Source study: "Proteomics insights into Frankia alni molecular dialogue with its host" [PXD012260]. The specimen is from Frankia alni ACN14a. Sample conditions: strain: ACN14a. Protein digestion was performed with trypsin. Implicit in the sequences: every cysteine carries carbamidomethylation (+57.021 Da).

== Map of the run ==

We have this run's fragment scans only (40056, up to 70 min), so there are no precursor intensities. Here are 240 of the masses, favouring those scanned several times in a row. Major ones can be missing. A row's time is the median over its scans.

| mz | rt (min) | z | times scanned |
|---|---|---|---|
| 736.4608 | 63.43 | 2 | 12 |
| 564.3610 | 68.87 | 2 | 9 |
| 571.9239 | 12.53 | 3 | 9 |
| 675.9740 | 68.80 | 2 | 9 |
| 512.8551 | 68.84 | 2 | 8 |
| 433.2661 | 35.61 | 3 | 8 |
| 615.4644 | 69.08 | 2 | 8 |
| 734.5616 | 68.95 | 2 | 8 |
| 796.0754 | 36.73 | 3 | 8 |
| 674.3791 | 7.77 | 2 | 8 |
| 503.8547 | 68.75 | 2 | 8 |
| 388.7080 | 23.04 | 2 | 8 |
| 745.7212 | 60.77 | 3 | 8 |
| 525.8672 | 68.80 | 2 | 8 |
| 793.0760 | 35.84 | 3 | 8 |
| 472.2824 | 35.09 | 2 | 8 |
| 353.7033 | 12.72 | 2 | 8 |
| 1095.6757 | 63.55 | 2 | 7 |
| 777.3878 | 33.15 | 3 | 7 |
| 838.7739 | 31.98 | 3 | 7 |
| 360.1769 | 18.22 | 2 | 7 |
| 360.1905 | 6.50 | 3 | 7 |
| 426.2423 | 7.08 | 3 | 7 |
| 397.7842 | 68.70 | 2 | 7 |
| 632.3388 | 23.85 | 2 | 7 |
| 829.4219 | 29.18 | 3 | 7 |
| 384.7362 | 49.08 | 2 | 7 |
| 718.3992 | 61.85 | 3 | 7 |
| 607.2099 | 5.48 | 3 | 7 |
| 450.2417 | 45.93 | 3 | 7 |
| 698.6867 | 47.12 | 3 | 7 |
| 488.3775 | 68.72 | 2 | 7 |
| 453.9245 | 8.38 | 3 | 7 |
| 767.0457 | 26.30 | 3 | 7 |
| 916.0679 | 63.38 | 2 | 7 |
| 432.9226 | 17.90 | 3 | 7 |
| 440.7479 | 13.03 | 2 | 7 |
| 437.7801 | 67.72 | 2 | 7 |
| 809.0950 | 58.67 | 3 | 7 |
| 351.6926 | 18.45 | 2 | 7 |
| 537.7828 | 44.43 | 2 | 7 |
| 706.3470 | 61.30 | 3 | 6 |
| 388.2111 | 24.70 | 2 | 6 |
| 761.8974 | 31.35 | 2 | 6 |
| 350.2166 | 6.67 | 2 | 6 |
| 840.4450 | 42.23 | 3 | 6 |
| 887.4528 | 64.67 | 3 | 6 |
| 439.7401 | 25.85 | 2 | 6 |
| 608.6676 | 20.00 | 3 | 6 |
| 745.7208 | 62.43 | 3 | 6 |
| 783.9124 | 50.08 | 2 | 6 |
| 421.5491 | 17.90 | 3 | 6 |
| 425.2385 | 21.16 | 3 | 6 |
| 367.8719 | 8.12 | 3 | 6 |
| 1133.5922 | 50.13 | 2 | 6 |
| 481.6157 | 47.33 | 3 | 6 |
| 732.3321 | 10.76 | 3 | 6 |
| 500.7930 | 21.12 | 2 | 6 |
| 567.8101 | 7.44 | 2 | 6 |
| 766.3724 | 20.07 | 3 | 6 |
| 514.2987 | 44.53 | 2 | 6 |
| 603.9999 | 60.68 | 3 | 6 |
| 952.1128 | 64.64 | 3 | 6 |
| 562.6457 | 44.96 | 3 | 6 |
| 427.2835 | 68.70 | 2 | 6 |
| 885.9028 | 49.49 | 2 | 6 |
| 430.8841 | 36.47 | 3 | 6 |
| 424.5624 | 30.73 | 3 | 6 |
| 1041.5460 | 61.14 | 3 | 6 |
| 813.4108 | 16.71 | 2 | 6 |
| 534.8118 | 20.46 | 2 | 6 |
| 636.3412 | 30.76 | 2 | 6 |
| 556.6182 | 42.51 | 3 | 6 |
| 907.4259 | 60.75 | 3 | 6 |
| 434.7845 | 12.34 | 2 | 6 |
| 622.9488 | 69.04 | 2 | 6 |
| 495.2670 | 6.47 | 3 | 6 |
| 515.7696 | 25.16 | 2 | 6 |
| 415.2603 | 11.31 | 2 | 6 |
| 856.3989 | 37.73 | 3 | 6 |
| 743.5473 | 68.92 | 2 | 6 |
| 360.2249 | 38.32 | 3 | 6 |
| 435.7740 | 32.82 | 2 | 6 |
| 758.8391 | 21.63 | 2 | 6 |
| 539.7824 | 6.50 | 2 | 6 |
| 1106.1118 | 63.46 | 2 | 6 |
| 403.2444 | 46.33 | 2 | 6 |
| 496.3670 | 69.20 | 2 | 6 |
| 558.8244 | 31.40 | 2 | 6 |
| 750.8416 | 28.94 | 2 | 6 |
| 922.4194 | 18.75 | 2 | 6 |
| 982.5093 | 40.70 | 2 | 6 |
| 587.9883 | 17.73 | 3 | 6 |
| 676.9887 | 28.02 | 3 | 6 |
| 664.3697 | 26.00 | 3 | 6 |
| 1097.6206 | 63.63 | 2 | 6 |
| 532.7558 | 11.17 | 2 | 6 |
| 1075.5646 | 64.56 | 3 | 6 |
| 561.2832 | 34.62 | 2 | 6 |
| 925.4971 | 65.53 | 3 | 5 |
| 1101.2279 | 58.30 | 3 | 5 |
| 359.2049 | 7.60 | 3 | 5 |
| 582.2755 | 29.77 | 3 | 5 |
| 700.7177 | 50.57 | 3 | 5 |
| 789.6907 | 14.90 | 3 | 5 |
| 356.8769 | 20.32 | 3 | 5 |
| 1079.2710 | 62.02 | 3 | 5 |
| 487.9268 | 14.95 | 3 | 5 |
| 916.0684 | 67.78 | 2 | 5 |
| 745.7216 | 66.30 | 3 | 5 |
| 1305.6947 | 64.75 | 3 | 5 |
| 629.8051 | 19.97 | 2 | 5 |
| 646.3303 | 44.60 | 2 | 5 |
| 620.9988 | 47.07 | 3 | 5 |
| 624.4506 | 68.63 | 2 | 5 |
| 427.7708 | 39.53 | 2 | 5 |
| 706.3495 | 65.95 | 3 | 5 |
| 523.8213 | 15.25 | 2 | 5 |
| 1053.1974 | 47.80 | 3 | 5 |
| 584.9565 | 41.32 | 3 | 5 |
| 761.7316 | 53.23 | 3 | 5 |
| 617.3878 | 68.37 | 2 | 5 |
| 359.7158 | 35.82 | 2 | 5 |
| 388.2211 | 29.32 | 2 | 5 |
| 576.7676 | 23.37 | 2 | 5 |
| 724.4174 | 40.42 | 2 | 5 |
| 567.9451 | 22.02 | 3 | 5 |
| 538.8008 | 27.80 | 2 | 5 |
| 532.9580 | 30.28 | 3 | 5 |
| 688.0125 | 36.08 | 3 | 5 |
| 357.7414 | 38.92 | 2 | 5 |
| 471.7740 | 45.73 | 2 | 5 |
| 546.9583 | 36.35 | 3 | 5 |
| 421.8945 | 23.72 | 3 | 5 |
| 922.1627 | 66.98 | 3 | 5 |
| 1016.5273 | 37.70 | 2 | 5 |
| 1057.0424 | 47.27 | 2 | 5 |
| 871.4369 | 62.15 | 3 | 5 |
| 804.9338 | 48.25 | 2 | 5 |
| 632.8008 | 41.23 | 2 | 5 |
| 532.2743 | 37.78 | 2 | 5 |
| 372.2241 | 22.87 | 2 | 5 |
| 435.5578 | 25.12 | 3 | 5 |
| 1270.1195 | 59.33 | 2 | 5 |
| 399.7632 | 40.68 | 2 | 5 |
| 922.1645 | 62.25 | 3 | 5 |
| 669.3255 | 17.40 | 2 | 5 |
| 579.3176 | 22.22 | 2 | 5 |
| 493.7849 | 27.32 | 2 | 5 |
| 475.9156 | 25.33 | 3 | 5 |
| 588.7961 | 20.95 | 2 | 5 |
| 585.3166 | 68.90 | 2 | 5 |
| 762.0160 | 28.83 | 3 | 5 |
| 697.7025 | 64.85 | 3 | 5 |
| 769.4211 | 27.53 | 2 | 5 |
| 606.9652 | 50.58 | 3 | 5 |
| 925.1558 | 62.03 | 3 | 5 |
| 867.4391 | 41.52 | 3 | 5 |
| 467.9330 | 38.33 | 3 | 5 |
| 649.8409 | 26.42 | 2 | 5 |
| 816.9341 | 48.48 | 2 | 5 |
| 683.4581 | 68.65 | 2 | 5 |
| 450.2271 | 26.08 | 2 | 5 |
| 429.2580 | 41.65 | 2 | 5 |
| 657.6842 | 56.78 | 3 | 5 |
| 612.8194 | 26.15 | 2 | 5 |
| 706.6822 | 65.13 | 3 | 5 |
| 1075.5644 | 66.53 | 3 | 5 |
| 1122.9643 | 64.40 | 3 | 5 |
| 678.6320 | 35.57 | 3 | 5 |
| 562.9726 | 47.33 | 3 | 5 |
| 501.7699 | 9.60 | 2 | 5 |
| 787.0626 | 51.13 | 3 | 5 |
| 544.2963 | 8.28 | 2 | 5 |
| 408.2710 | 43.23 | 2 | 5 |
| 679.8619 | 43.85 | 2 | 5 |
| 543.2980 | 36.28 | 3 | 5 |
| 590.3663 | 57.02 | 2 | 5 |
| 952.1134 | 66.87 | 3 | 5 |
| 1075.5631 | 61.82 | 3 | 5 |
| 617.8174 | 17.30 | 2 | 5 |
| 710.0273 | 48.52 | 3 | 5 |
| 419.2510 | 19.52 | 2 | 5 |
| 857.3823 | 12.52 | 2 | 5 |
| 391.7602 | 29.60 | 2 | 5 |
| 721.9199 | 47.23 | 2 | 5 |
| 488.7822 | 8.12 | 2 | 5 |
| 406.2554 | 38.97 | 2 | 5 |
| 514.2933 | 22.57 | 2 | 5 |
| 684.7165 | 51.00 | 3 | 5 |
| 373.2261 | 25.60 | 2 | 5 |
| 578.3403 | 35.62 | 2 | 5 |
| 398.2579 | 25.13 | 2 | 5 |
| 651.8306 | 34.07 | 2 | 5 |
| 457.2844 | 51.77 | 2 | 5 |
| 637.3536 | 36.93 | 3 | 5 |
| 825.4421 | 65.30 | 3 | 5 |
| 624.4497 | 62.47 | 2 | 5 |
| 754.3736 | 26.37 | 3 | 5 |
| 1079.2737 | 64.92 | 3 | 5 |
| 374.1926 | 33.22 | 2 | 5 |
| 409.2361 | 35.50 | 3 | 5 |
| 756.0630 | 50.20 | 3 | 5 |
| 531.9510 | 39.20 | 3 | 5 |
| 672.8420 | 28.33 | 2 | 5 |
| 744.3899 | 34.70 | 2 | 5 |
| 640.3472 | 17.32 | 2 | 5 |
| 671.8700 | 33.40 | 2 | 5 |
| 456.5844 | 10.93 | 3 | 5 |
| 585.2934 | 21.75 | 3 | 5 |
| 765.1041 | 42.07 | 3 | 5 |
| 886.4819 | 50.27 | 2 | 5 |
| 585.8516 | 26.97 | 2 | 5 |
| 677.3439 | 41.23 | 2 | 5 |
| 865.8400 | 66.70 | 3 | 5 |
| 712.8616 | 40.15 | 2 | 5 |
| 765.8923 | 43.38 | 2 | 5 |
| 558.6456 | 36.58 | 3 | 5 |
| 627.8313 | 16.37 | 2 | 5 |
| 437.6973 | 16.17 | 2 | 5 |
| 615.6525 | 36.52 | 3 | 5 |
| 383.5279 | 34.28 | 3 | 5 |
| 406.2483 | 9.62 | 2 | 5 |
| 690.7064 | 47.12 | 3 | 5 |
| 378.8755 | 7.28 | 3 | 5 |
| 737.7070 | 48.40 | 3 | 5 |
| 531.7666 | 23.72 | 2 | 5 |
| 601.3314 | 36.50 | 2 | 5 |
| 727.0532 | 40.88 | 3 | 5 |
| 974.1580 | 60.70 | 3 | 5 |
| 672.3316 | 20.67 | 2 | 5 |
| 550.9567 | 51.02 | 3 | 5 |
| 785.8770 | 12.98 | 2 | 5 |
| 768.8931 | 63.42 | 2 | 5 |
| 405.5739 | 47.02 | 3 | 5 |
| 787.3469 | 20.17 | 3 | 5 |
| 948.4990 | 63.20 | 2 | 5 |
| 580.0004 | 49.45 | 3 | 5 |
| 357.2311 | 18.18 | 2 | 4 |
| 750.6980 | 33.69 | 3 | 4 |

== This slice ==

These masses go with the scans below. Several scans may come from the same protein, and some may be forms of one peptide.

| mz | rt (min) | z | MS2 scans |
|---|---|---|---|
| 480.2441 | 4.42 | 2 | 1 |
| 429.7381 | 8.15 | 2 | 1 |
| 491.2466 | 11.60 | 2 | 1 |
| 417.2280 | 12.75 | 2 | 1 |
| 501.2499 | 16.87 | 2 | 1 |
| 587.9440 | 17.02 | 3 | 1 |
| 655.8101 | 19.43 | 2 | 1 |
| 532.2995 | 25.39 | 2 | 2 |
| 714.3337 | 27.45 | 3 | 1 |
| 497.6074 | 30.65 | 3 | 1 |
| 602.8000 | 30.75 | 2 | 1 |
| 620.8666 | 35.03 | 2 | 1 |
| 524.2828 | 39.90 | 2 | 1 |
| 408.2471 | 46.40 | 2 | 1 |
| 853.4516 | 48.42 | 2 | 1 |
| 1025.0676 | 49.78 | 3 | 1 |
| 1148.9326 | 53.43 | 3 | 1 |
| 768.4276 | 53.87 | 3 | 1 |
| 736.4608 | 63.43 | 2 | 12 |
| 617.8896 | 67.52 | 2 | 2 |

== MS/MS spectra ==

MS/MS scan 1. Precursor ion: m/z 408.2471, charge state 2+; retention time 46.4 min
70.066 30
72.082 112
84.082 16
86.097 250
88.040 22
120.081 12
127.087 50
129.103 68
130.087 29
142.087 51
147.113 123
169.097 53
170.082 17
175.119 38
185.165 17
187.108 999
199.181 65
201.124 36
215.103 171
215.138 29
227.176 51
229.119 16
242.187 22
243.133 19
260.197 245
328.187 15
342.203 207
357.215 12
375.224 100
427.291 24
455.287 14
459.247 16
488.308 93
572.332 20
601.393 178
Ions assigned:
* 147.113 = y1
* 260.197 = y2
* 375.224 = y3
* 488.308 = y4
* 601.393 = y5
* 215.103 = b2
* 328.187 = b3
* 129.103 = y1-H2O
* 130.087 = y1-NH3
* 242.187 = y2-H2O
* 357.215 = y3-H2O
* 88.040 = a1
* 187.108 = a2
* 199.181 = int LI-CO
* 201.124 = int ID-CO
* 227.176 = int LI
* 229.119 = int ID
* 342.203 = int LID
* 455.287 = int LIDI
* 72.082 = imm V
* 84.082 = imm K-NH3
* 86.097 = imm L/I
Interpretation: DVLIDIK
Estimated confidence: firm

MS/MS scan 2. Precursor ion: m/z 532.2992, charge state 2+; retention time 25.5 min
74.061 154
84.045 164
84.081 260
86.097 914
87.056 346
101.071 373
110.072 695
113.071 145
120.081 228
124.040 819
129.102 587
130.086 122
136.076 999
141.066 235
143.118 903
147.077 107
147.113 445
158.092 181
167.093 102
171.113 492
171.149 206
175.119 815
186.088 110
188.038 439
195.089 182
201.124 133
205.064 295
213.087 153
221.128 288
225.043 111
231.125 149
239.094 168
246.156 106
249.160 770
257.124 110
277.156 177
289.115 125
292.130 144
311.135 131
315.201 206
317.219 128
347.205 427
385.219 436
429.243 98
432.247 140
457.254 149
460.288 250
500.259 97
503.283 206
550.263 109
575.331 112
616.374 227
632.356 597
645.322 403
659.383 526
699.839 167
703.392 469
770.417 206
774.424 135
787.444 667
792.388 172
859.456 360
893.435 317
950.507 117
Ions assigned:
* 175.119 = y1
* 246.156 = y2
* 347.205 = y3
* 460.288 = y4
* 659.383 = y6
* 787.444 = y7
* 950.507 = y8
* 277.156 = b2
* 158.092 = y1-NH3
* 770.417 = y7-NH3
* 385.219 = y7-H2O^2+
* 249.160 = a2
* 74.061 = imm T
* 84.045 = imm Q-NH3
* 86.097 = imm L/I
* 101.071 = imm Q
* 136.076 = imm Y
Interpretation: LYQQAITAR
Estimated confidence: firm
Probable second peptide in the scan: SSNAAGGIMVR [z=2] - b3 289.115, y5 575.331, y6 632.356, y7 703.392

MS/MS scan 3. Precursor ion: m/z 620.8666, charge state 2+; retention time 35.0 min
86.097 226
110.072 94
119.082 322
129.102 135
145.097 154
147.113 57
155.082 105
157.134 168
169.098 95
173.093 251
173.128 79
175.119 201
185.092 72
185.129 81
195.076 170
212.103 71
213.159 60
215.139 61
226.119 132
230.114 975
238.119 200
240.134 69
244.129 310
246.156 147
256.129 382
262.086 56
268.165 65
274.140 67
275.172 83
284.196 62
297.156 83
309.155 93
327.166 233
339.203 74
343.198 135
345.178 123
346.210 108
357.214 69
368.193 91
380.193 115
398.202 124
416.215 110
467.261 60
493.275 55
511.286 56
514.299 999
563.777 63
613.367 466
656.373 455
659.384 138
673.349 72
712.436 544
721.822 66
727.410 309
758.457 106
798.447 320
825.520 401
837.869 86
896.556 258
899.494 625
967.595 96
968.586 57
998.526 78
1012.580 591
Ions assigned:
* 147.113 = y1
* 275.172 = y3
* 346.210 = y4
* 514.299 = y6
* 613.367 = y7
* 712.436 = y8
* 825.520 = y9
* 896.556 = y10
* 967.595 = y11
* 173.093 = b2
* 274.140 = b3
* 345.178 = b4
* 416.215 = b5
* 129.102 = y1-H2O
* 155.082 = b2-H2O
* 256.129 = b3-H2O
* 327.166 = b4-H2O
* 398.202 = b5-H2O
* 511.286 = b6-H2O
* 145.097 = a2
* 226.119 = int TAA-H2O
* 240.134 = int PAA
* 244.129 = int TAA
* 268.165 = int VPA
* 284.196 = int ALV
* 297.156 = int PAAG
* 339.203 = int VPAA
* 357.214 = int TAAL
* 368.193 = int PAAGA
* 86.097 = imm L/I
Interpretation: ATTAALVVPAAGAK
Estimated confidence: firm
Probable second peptide in the scan: TQLTAAPLAEAR [z=2] - y1 175.119, b2 230.114, y2 246.156, b3 343.198, y6 656.373, y7 727.410, y8 798.447, y9 899.494, y10 1012.580

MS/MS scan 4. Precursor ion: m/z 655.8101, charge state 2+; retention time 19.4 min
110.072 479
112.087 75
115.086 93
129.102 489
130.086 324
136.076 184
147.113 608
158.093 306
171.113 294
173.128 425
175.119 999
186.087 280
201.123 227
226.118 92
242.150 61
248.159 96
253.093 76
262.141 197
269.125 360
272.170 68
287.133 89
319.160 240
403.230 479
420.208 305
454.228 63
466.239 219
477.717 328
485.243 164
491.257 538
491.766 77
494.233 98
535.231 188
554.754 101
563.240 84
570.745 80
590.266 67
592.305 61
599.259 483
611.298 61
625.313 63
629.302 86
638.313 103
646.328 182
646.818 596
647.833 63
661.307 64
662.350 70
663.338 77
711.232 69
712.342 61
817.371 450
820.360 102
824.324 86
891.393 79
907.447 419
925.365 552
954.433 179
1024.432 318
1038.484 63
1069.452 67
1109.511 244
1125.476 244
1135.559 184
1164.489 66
Ions assigned:
* 147.113 = y1
* 262.141 = y2
* 319.160 = y3
* 420.208 = y4
* 817.371 = y7
* 954.433 = y8
* 477.717 = y8^2+
* 1069.452 = y9
* 535.231 = y9^2+
* 570.745 = y10^2+
* 599.259 = y11^2+
* 171.113 = b2
* 242.150 = b3
* 494.233 = b5
* 820.360 = b7
* 891.393 = b8
* 1164.489 = b11
* 129.102 = y1-H2O
* 130.086 = y1-NH3
* 466.239 = a5
* 110.072 = imm H
* 136.076 = imm Y
Interpretation: LGADHYYATGDK
Estimated confidence: good

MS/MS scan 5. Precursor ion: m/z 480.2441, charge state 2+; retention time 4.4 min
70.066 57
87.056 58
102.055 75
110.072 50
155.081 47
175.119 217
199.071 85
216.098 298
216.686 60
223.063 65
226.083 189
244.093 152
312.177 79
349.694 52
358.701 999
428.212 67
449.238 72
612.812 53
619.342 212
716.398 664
Ions assigned:
* 175.119 = y1
* 312.177 = y2
* 449.238 = y3
* 619.342 = y5
* 716.398 = y6
* 358.701 = y6^2+
* 244.093 = b2
* 226.083 = b2-H2O
* 87.056 = a1
* 216.098 = a2
* 155.081 = int PG
* 70.066 = imm P
* 102.055 = imm E
* 110.072 = imm H
Interpretation: NEPGLHHR
Estimated confidence: firm

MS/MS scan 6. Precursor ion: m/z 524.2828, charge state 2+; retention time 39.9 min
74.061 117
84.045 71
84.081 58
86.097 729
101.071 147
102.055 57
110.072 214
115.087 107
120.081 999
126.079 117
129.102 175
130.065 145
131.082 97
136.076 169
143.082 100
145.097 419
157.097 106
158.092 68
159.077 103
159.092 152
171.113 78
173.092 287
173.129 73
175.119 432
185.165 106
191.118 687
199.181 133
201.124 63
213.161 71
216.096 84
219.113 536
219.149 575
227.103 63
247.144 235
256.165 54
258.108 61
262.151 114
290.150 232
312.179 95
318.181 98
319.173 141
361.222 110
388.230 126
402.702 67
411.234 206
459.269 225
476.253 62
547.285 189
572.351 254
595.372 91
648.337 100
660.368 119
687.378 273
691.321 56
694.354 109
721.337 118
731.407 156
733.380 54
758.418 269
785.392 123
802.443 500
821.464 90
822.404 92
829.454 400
Ions assigned:
* 175.119 = y1
* 388.230 = y4
* 459.269 = y5
* 572.351 = y6
* 687.378 = y7
* 758.418 = y8
* 829.454 = y9
* 219.113 = b2
* 290.150 = b3
* 158.092 = y1-NH3
* 191.118 = a2
* 115.087 = int AA-CO
* 143.082 = int AA
* 256.165 = int LAA
* 258.108 = int AAD
* 86.097 = imm L/I
* 120.081 = imm F
Interpretation: AFAADLAAAAR
Estimated confidence: firm

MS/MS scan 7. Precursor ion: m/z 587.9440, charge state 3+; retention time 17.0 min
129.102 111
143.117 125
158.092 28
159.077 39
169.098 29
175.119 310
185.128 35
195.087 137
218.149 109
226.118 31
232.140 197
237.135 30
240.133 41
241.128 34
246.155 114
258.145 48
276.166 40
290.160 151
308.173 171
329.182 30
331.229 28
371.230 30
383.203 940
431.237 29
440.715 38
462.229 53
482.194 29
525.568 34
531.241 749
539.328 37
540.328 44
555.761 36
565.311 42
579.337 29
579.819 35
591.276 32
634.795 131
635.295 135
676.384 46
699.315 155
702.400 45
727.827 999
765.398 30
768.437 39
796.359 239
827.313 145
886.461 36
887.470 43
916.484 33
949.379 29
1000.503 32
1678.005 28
Ions assigned:
* 175.119 = y1
* 232.140 = y2
* 462.229 = y4
* 765.398 = y6
* 383.203 = y6^2+
* 440.715 = y7^2+
* 555.761 = y9^2+
* 591.276 = y10^2+
* 634.795 = y11^2+
* 699.315 = y12^2+
* 727.827 = y13^2+
* 796.359 = y14^2+
* 531.241 = y14^3+
* 308.173 = b3
* 158.092 = y1-NH3
* 290.160 = b3-H2O
* 143.117 = a2
* 159.077 = int SA
* 195.087 = int HG
* 237.135 = int VH
* 635.295 = y11^2+ isotope
Interpretation: AVHGESATEDFRTEGR
Estimated confidence: firm

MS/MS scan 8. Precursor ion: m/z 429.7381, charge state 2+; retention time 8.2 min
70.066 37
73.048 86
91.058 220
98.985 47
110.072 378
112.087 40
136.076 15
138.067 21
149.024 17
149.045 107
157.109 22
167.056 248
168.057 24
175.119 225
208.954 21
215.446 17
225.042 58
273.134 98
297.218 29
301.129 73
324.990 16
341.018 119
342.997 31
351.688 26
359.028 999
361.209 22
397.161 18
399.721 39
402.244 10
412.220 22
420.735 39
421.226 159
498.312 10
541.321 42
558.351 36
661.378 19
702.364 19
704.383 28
Ions assigned:
* 175.119 = y1
* 402.244 = y4
* 702.364 = y6
* 351.688 = y6^2+
* 157.109 = y1-H2O
* 420.735 = precursor-H2O^2+
* 421.226 = precursor-NH3^2+
* 110.072 = imm H
* 112.087 = imm R-NH3
* 136.076 = imm Y
Interpretation: RHYAGVR
Estimated confidence: good

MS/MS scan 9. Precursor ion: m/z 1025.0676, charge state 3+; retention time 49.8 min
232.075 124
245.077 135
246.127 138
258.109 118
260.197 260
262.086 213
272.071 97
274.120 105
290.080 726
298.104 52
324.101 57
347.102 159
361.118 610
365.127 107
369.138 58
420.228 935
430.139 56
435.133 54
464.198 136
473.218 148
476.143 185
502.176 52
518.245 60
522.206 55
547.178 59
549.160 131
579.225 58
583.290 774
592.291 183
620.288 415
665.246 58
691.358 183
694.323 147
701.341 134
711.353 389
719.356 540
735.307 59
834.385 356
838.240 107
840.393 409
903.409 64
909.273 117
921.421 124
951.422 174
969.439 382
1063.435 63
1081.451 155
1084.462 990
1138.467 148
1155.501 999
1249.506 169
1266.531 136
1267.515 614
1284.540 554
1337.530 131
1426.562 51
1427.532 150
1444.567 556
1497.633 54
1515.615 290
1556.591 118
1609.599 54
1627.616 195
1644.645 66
Ions assigned:
* 260.197 = y2
* 420.228 = y3
* 583.290 = y4
* 711.353 = y5
* 840.393 = y6
* 969.439 = y7
* 1084.462 = y8
* 1155.501 = y9
* 1284.540 = y10
* 1444.567 = y11
* 1515.615 = y12
* 1644.645 = y13
* 473.218 = b5
* 620.288 = b6
* 719.356 = b7
* 834.385 = b8
* 921.421 = b9
* 1081.451 = b10
* 1138.467 = b11
* 1267.515 = b12
* 1427.532 = b13
* 1556.591 = b14
* 1627.616 = b15
* 694.323 = y5-NH3
* 951.422 = y7-H2O
* 1266.531 = y10-H2O
* 1426.562 = y11-H2O
* 701.341 = b7-H2O
* 903.409 = b9-H2O
* 1063.435 = b10-H2O
* 1249.506 = b12-H2O
* 1609.599 = b15-H2O
* 592.291 = a6
* 691.358 = a7
* 232.075 = int AC
* 245.077 = int DE
* 246.127 = int CL-CO
* 258.109 = int EQ
* 262.086 = int EC-CO
* 272.071 = int EC-H2O
* 274.120 = int CL
* 290.080 = int EC
* 324.101 = int YC
* 347.102 = int CGE
* 361.118 = int CEA
* 365.127 = int GCF
* 464.198 = int VGCF
* 476.143 = int GECE
* 502.176 = int DEEQ
* 522.206 = int CFVD
Interpretation: VGVGCFVDSCGECEACEADEEQYCLK selected as M+2
Estimated confidence: firm

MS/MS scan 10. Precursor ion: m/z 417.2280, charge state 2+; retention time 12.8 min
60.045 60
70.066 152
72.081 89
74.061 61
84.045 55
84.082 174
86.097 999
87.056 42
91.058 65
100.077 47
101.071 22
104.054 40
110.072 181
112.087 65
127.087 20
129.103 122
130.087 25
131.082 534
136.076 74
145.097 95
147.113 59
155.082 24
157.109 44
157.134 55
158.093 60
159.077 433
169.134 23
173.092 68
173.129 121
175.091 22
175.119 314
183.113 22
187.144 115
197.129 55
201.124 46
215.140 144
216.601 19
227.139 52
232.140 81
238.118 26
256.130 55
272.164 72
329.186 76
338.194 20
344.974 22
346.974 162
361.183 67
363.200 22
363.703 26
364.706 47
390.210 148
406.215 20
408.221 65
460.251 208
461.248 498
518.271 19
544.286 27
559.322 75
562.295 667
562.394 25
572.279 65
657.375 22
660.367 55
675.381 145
Ions assigned:
* 175.119 = y1
* 390.210 = y3
* 461.248 = y4
* 562.295 = y5
* 675.381 = y6
* 338.194 = y6^2+
* 159.077 = b2
* 272.164 = b3
* 157.109 = y1-H2O
* 158.093 = y1-NH3
* 544.286 = y5-H2O
* 657.375 = y6-H2O
* 329.186 = y6-H2O^2+
* 364.706 = y7-H2O^2+
* 60.045 = a1
* 131.082 = a2
* 408.221 = precursor-H2O^2+
* 145.097 = int TA-CO
* 155.082 = int TA-H2O
* 173.092 = int TA
* 187.144 = int LT-CO
* 197.129 = int LT-H2O
* 215.140 = int LT
* 74.061 = imm T
* 86.097 = imm L/I
* 87.056 = imm N
* 112.087 = imm R-NH3
Interpretation: SALTATNR
Estimated confidence: firm

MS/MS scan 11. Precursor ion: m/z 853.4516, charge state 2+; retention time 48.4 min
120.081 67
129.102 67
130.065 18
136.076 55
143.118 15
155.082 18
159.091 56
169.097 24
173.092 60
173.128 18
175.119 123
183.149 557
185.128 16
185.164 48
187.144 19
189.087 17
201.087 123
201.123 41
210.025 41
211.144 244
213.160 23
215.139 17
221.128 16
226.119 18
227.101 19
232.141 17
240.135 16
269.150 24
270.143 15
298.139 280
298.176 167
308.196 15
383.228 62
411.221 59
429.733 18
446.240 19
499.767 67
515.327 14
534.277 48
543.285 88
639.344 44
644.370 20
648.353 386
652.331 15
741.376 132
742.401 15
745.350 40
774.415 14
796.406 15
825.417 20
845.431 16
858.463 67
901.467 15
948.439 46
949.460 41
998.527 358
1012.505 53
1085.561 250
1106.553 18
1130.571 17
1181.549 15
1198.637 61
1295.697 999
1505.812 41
Ions assigned:
* 175.119 = y1
* 515.327 = y4
* 644.370 = y5
* 901.467 = y7
* 998.527 = y8
* 499.767 = y8^2+
* 1085.561 = y9
* 543.285 = y9^2+
* 1198.637 = y10
* 1295.697 = y11
* 648.353 = y11^2+
* 1505.812 = y13
* 201.087 = b2
* 298.139 = b3
* 411.221 = b4
* 534.277 = y9-H2O^2+
* 639.344 = y11-H2O^2+
* 173.092 = a2
* 270.143 = a3
* 383.228 = a4
* 173.128 = int LS-CO
* 183.149 = int PI-CO
* 185.164 = int LV-CO
* 201.123 = int LS
* 211.144 = int PI
* 213.160 = int LV
* 226.119 = int PQ
* 227.101 = int EP
* 298.176 = int PLS
* 308.196 = int PIP
* 652.331 = int PLSPQE
Interpretation: AEPIPLSPQEEQLVR
Estimated confidence: good

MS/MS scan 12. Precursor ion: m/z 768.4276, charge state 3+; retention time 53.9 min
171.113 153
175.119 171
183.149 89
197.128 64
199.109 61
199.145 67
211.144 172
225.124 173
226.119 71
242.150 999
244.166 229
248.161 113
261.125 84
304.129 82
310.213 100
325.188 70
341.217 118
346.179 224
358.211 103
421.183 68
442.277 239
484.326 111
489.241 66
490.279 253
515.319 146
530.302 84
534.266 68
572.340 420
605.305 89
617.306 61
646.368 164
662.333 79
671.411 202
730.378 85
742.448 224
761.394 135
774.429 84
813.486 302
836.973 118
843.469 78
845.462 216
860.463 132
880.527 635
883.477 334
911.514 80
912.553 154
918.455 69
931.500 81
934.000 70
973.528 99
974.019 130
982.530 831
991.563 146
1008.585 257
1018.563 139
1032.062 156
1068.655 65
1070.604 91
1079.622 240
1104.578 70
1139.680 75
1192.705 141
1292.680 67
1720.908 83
Ions assigned:
* 248.161 = y2
* 515.319 = y5
* 572.340 = y6
* 671.411 = y7
* 742.448 = y8
* 813.486 = y9
* 912.553 = y10
* 1068.655 = y12
* 1139.680 = y13
* 836.973 = y18^2+
* 1292.680 = b13
* 304.129 = b3-H2O
Interpretation: GTYPLVPGHEIAGVVAAVGPAVTK
Estimated confidence: firm
Probable second peptide in the scan: LAQTSTQIIDQCVAQGVPFAR [z=3] - y1 175.119, y4 490.279, y6 646.368, b7 730.378, y7 774.429, y8 845.462

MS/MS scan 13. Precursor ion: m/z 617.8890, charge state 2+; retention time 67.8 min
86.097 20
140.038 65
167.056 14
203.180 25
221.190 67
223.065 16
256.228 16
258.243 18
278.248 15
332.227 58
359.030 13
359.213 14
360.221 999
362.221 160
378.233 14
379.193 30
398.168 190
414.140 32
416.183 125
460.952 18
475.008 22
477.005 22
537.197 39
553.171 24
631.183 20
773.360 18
Ions assigned: no ion series assigned
Interpretation: no confident match

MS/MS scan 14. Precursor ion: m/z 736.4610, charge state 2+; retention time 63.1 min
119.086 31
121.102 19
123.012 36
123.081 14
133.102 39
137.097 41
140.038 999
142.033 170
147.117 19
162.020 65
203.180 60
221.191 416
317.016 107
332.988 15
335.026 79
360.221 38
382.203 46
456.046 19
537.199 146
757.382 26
Ions assigned: no ion series assigned
Interpretation: no reliable match

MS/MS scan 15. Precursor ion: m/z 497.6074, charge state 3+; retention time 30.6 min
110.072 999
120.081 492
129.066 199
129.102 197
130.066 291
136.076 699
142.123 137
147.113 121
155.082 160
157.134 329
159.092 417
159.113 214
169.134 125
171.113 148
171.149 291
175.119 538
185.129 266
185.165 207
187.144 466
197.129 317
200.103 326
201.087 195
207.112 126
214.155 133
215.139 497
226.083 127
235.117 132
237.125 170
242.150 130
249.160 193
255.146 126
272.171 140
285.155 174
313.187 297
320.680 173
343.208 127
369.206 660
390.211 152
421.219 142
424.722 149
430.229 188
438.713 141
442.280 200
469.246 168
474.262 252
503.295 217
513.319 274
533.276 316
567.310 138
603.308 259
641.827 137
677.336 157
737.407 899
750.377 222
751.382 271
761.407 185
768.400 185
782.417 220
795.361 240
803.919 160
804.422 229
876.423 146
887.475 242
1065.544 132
Ions assigned:
* 175.119 = y1
* 390.211 = y3
* 503.295 = y4
* 320.680 = y5^2+
* 737.407 = y6
* 369.206 = y6^2+
* 469.246 = y8^2+
* 1065.544 = y10
* 533.276 = y10^2+
* 185.129 = b2
* 313.187 = b3
* 424.722 = y7-H2O^2+
* 157.134 = a2
* 200.103 = int GAA
* 242.150 = int LGA
* 110.072 = imm H
Interpretation: LAQLGAAEPHLTNR
Estimated confidence: firm

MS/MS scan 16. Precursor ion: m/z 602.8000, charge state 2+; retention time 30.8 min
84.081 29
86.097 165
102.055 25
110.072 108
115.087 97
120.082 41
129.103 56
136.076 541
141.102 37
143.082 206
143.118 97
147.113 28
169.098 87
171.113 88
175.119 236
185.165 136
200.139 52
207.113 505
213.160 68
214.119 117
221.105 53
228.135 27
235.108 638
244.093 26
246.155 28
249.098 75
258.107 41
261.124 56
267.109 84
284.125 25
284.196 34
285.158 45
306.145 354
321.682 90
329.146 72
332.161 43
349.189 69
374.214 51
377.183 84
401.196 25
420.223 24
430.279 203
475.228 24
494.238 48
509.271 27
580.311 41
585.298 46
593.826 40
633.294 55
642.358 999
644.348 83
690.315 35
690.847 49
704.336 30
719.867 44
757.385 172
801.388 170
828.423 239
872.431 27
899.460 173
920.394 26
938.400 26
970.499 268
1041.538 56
Ions assigned:
* 175.119 = y1
* 246.155 = y2
* 430.279 = y4
* 642.358 = y6
* 321.682 = y6^2+
* 757.385 = y7
* 828.423 = y8
* 899.460 = y9
* 970.499 = y10
* 1041.538 = y11
* 235.108 = b2
* 306.145 = b3
* 377.183 = b4
* 207.113 = a2
* 349.189 = a4
* 115.087 = int AA-CO
* 143.082 = int AA
* 214.119 = int AAA
* 258.107 = int AAD
* 284.125 = int ADP
* 285.158 = int AAAA
* 329.146 = int AAAD
* 86.097 = imm L/I
* 136.076 = imm Y
Interpretation: YAAAADPDALAR
Estimated confidence: firm
Probable second peptide in the scan: VIAAAPPATAAAPASAGGERG [z=3] - b2 213.160, b3 284.196, y5 475.228, y7 633.294, y8 704.336, y9 801.388

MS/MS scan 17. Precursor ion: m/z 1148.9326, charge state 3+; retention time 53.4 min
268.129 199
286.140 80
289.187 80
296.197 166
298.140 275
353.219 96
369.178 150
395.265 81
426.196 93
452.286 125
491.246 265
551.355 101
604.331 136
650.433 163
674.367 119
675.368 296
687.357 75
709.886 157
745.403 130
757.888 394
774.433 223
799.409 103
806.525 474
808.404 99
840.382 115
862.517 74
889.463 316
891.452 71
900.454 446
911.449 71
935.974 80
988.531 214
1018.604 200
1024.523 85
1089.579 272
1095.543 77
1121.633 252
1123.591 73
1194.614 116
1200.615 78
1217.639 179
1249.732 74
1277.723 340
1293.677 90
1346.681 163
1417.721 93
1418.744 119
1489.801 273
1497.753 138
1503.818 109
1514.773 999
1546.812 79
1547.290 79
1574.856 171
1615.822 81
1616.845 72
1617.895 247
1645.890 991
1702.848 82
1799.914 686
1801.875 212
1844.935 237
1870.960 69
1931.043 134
Ions assigned: no ion series assigned
Interpretation: unidentified

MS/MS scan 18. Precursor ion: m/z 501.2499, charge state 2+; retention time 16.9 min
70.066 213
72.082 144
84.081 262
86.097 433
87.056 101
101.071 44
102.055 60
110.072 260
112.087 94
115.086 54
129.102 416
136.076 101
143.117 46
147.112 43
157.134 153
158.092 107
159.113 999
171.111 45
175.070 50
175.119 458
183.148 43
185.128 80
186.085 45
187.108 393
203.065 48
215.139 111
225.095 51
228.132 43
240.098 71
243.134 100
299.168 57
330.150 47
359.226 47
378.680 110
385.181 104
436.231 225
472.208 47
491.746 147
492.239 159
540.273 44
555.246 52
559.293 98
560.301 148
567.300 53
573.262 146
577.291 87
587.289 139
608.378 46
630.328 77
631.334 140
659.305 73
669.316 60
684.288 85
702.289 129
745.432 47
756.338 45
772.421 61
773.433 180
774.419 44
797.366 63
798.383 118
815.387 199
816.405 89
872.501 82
Ions assigned:
* 385.181 = y3
* 472.208 = y4
* 573.262 = y5
* 815.387 = y7
* 187.108 = b2
* 555.246 = y5-H2O
* 684.288 = y6-H2O
* 797.366 = y7-H2O
* 159.113 = a2
* 492.239 = precursor-H2O^2+
* 72.082 = imm V
* 86.097 = imm L/I
* 101.071 = imm Q
* 102.055 = imm E
* 110.072 = imm H
Interpretation: SVLETSHTQ
Estimated confidence: firm

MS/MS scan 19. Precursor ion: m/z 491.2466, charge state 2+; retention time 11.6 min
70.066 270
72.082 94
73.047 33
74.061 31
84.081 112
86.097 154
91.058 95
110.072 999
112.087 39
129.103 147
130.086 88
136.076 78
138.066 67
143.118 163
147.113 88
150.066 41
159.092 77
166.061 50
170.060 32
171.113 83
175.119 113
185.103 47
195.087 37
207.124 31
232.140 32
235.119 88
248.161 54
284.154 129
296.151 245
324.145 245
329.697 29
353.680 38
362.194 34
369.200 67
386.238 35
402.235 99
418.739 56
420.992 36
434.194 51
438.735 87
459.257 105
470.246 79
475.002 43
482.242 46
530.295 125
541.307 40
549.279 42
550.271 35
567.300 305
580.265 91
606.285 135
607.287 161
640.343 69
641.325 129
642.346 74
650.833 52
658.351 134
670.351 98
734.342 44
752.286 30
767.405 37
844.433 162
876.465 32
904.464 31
Ions assigned:
* 147.113 = y1
* 248.161 = y2
* 402.235 = y4
* 459.257 = y5
* 530.295 = y6
* 658.351 = y7
* 844.433 = y8
* 324.145 = b2
* 580.265 = b5
* 734.342 = b7
* 129.103 = y1-H2O
* 130.086 = y1-NH3
* 640.343 = y7-H2O
* 641.325 = y7-NH3
* 434.194 = b3-H2O
* 296.151 = a2
* 482.242 = precursor-H2O^2+
* 70.066 = imm P
* 74.061 = imm T
* 84.081 = imm K-NH3
* 110.072 = imm H
* 159.092 = imm W
Interpretation: HWQAGPGTK
Estimated confidence: firm

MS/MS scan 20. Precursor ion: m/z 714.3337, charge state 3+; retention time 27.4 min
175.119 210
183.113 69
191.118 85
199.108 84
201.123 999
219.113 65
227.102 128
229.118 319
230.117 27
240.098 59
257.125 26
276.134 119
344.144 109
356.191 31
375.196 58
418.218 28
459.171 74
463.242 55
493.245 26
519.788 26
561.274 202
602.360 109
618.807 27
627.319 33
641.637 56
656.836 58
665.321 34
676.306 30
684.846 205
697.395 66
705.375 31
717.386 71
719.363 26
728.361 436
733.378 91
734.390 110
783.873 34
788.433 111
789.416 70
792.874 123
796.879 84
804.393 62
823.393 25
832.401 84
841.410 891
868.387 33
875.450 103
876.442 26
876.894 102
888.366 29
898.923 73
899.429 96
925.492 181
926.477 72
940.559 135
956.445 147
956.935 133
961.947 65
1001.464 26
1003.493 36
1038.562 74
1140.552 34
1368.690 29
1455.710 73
Ions assigned:
* 175.119 = y1
* 418.218 = y3
* 676.306 = y5
* 804.393 = y6
* 875.450 = y7
* 1003.493 = y8
* 1140.552 = y9
* 627.319 = y10^2+
* 1368.690 = y11
* 684.846 = y11^2+
* 1455.710 = y12
* 728.361 = y12^2+
* 796.879 = y13^2+
* 876.894 = y14^2+
* 961.947 = y16^2+
* 641.637 = y16^3+
* 219.113 = b2
* 276.134 = b3
* 888.366 = b8
* 1001.464 = b9
* 493.245 = y8-H2O^2+
* 618.807 = y10-NH3^2+
* 868.387 = y14-NH3^2+
* 191.118 = a2
Interpretation: FAGICHSDIHQAKEEWGR
Estimated confidence: good
Probable second peptide in the scan: DLDDPESGGSELHADKVAER [z=3] - b2 229.118, b3 344.144, y3 375.196, b4 459.171, y5 602.360, y6 717.386, y9 1038.562

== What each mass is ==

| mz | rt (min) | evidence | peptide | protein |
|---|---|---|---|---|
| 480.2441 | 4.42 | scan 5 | NEPGLHHR | Ring hydroxylating dioxygenase alpha-subunit (Q0REY2) |
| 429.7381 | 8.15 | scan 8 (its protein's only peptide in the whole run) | RHYAGVR | Transport integral membrane protein putative Copper resistance domain (Q0RUG6) (rests on one peptide) |
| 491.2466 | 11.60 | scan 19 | HWQAGPGTK | adhA |
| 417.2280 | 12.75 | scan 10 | SALTATNR | Peptidase M48 domain-containing protein (Q0RJ28) |
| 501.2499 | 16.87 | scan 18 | SVLETSHTQ | lipA |
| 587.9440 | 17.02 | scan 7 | AVHGESATEDFRTEGR | non-specific serine/threonine protein kinase (Q0RTJ5) |
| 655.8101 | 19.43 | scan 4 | LGADHYYATGDK | adhA |
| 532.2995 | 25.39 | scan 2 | LYQQAITAR | lipA |
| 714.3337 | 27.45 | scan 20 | FAGICHSDIHQAKEEWGR | adhA |
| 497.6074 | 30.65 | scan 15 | LAQLGAAEPHLTNR | Peptidase M48 domain-containing protein (Q0RJ28) |
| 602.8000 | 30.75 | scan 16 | YAAAADPDALAR | Peptidase M48 domain-containing protein (Q0RJ28) |
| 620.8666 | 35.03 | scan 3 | ATTAALVVPAAGAK | adhA |
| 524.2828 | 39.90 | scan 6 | AFAADLAAAAR | non-specific serine/threonine protein kinase (Q0RTJ5) |
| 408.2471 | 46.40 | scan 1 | DVLIDIK | adhA |
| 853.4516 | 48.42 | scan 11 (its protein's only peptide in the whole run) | AEPIPLSPQEEQLVR | Bacterial regulatory protein, MarR (Partial) (Q0RMK6) (rests on one peptide) |
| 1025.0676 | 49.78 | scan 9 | VGVGCFVDSCGECEACEADEEQYCLK selected as M+2 | adhA |
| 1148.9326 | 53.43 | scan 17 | no label | - |
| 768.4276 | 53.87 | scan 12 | GTYPLVPGHEIAGVVAAVGPAVTK | adhA |
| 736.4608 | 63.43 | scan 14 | no label | - |
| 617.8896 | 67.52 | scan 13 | no label | - |

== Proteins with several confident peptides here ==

- Scans 1, 3, 4, 9, 12, 19 and 20: 7 peptides of alcohol dehydrogenase (NADP(+)) (adhA, Q0RJ18). These scans cover residues 2-15, 30-78, 85-110, 169-177 and 217-228 of its 349 residues.
- Scans 2 and 18: 2 peptides of Lipoyl synthase (lipA, Q0RFE8). These scans cover residues 299-307 and 320-328 of its 328 residues.
- Scans 6 and 7: 2 peptides of non-specific serine/threonine protein kinase (FRAAL0428, Q0RTJ5). These scans cover residues 68-83 and 275-285 of its 865 residues.
- Scans 10, 15 and 16: 3 peptides of Peptidase M48 domain-containing protein (FRAAL3843, Q0RJ28). These scans cover residues 208-215, 246-259 and 266-277 of its 481 residues.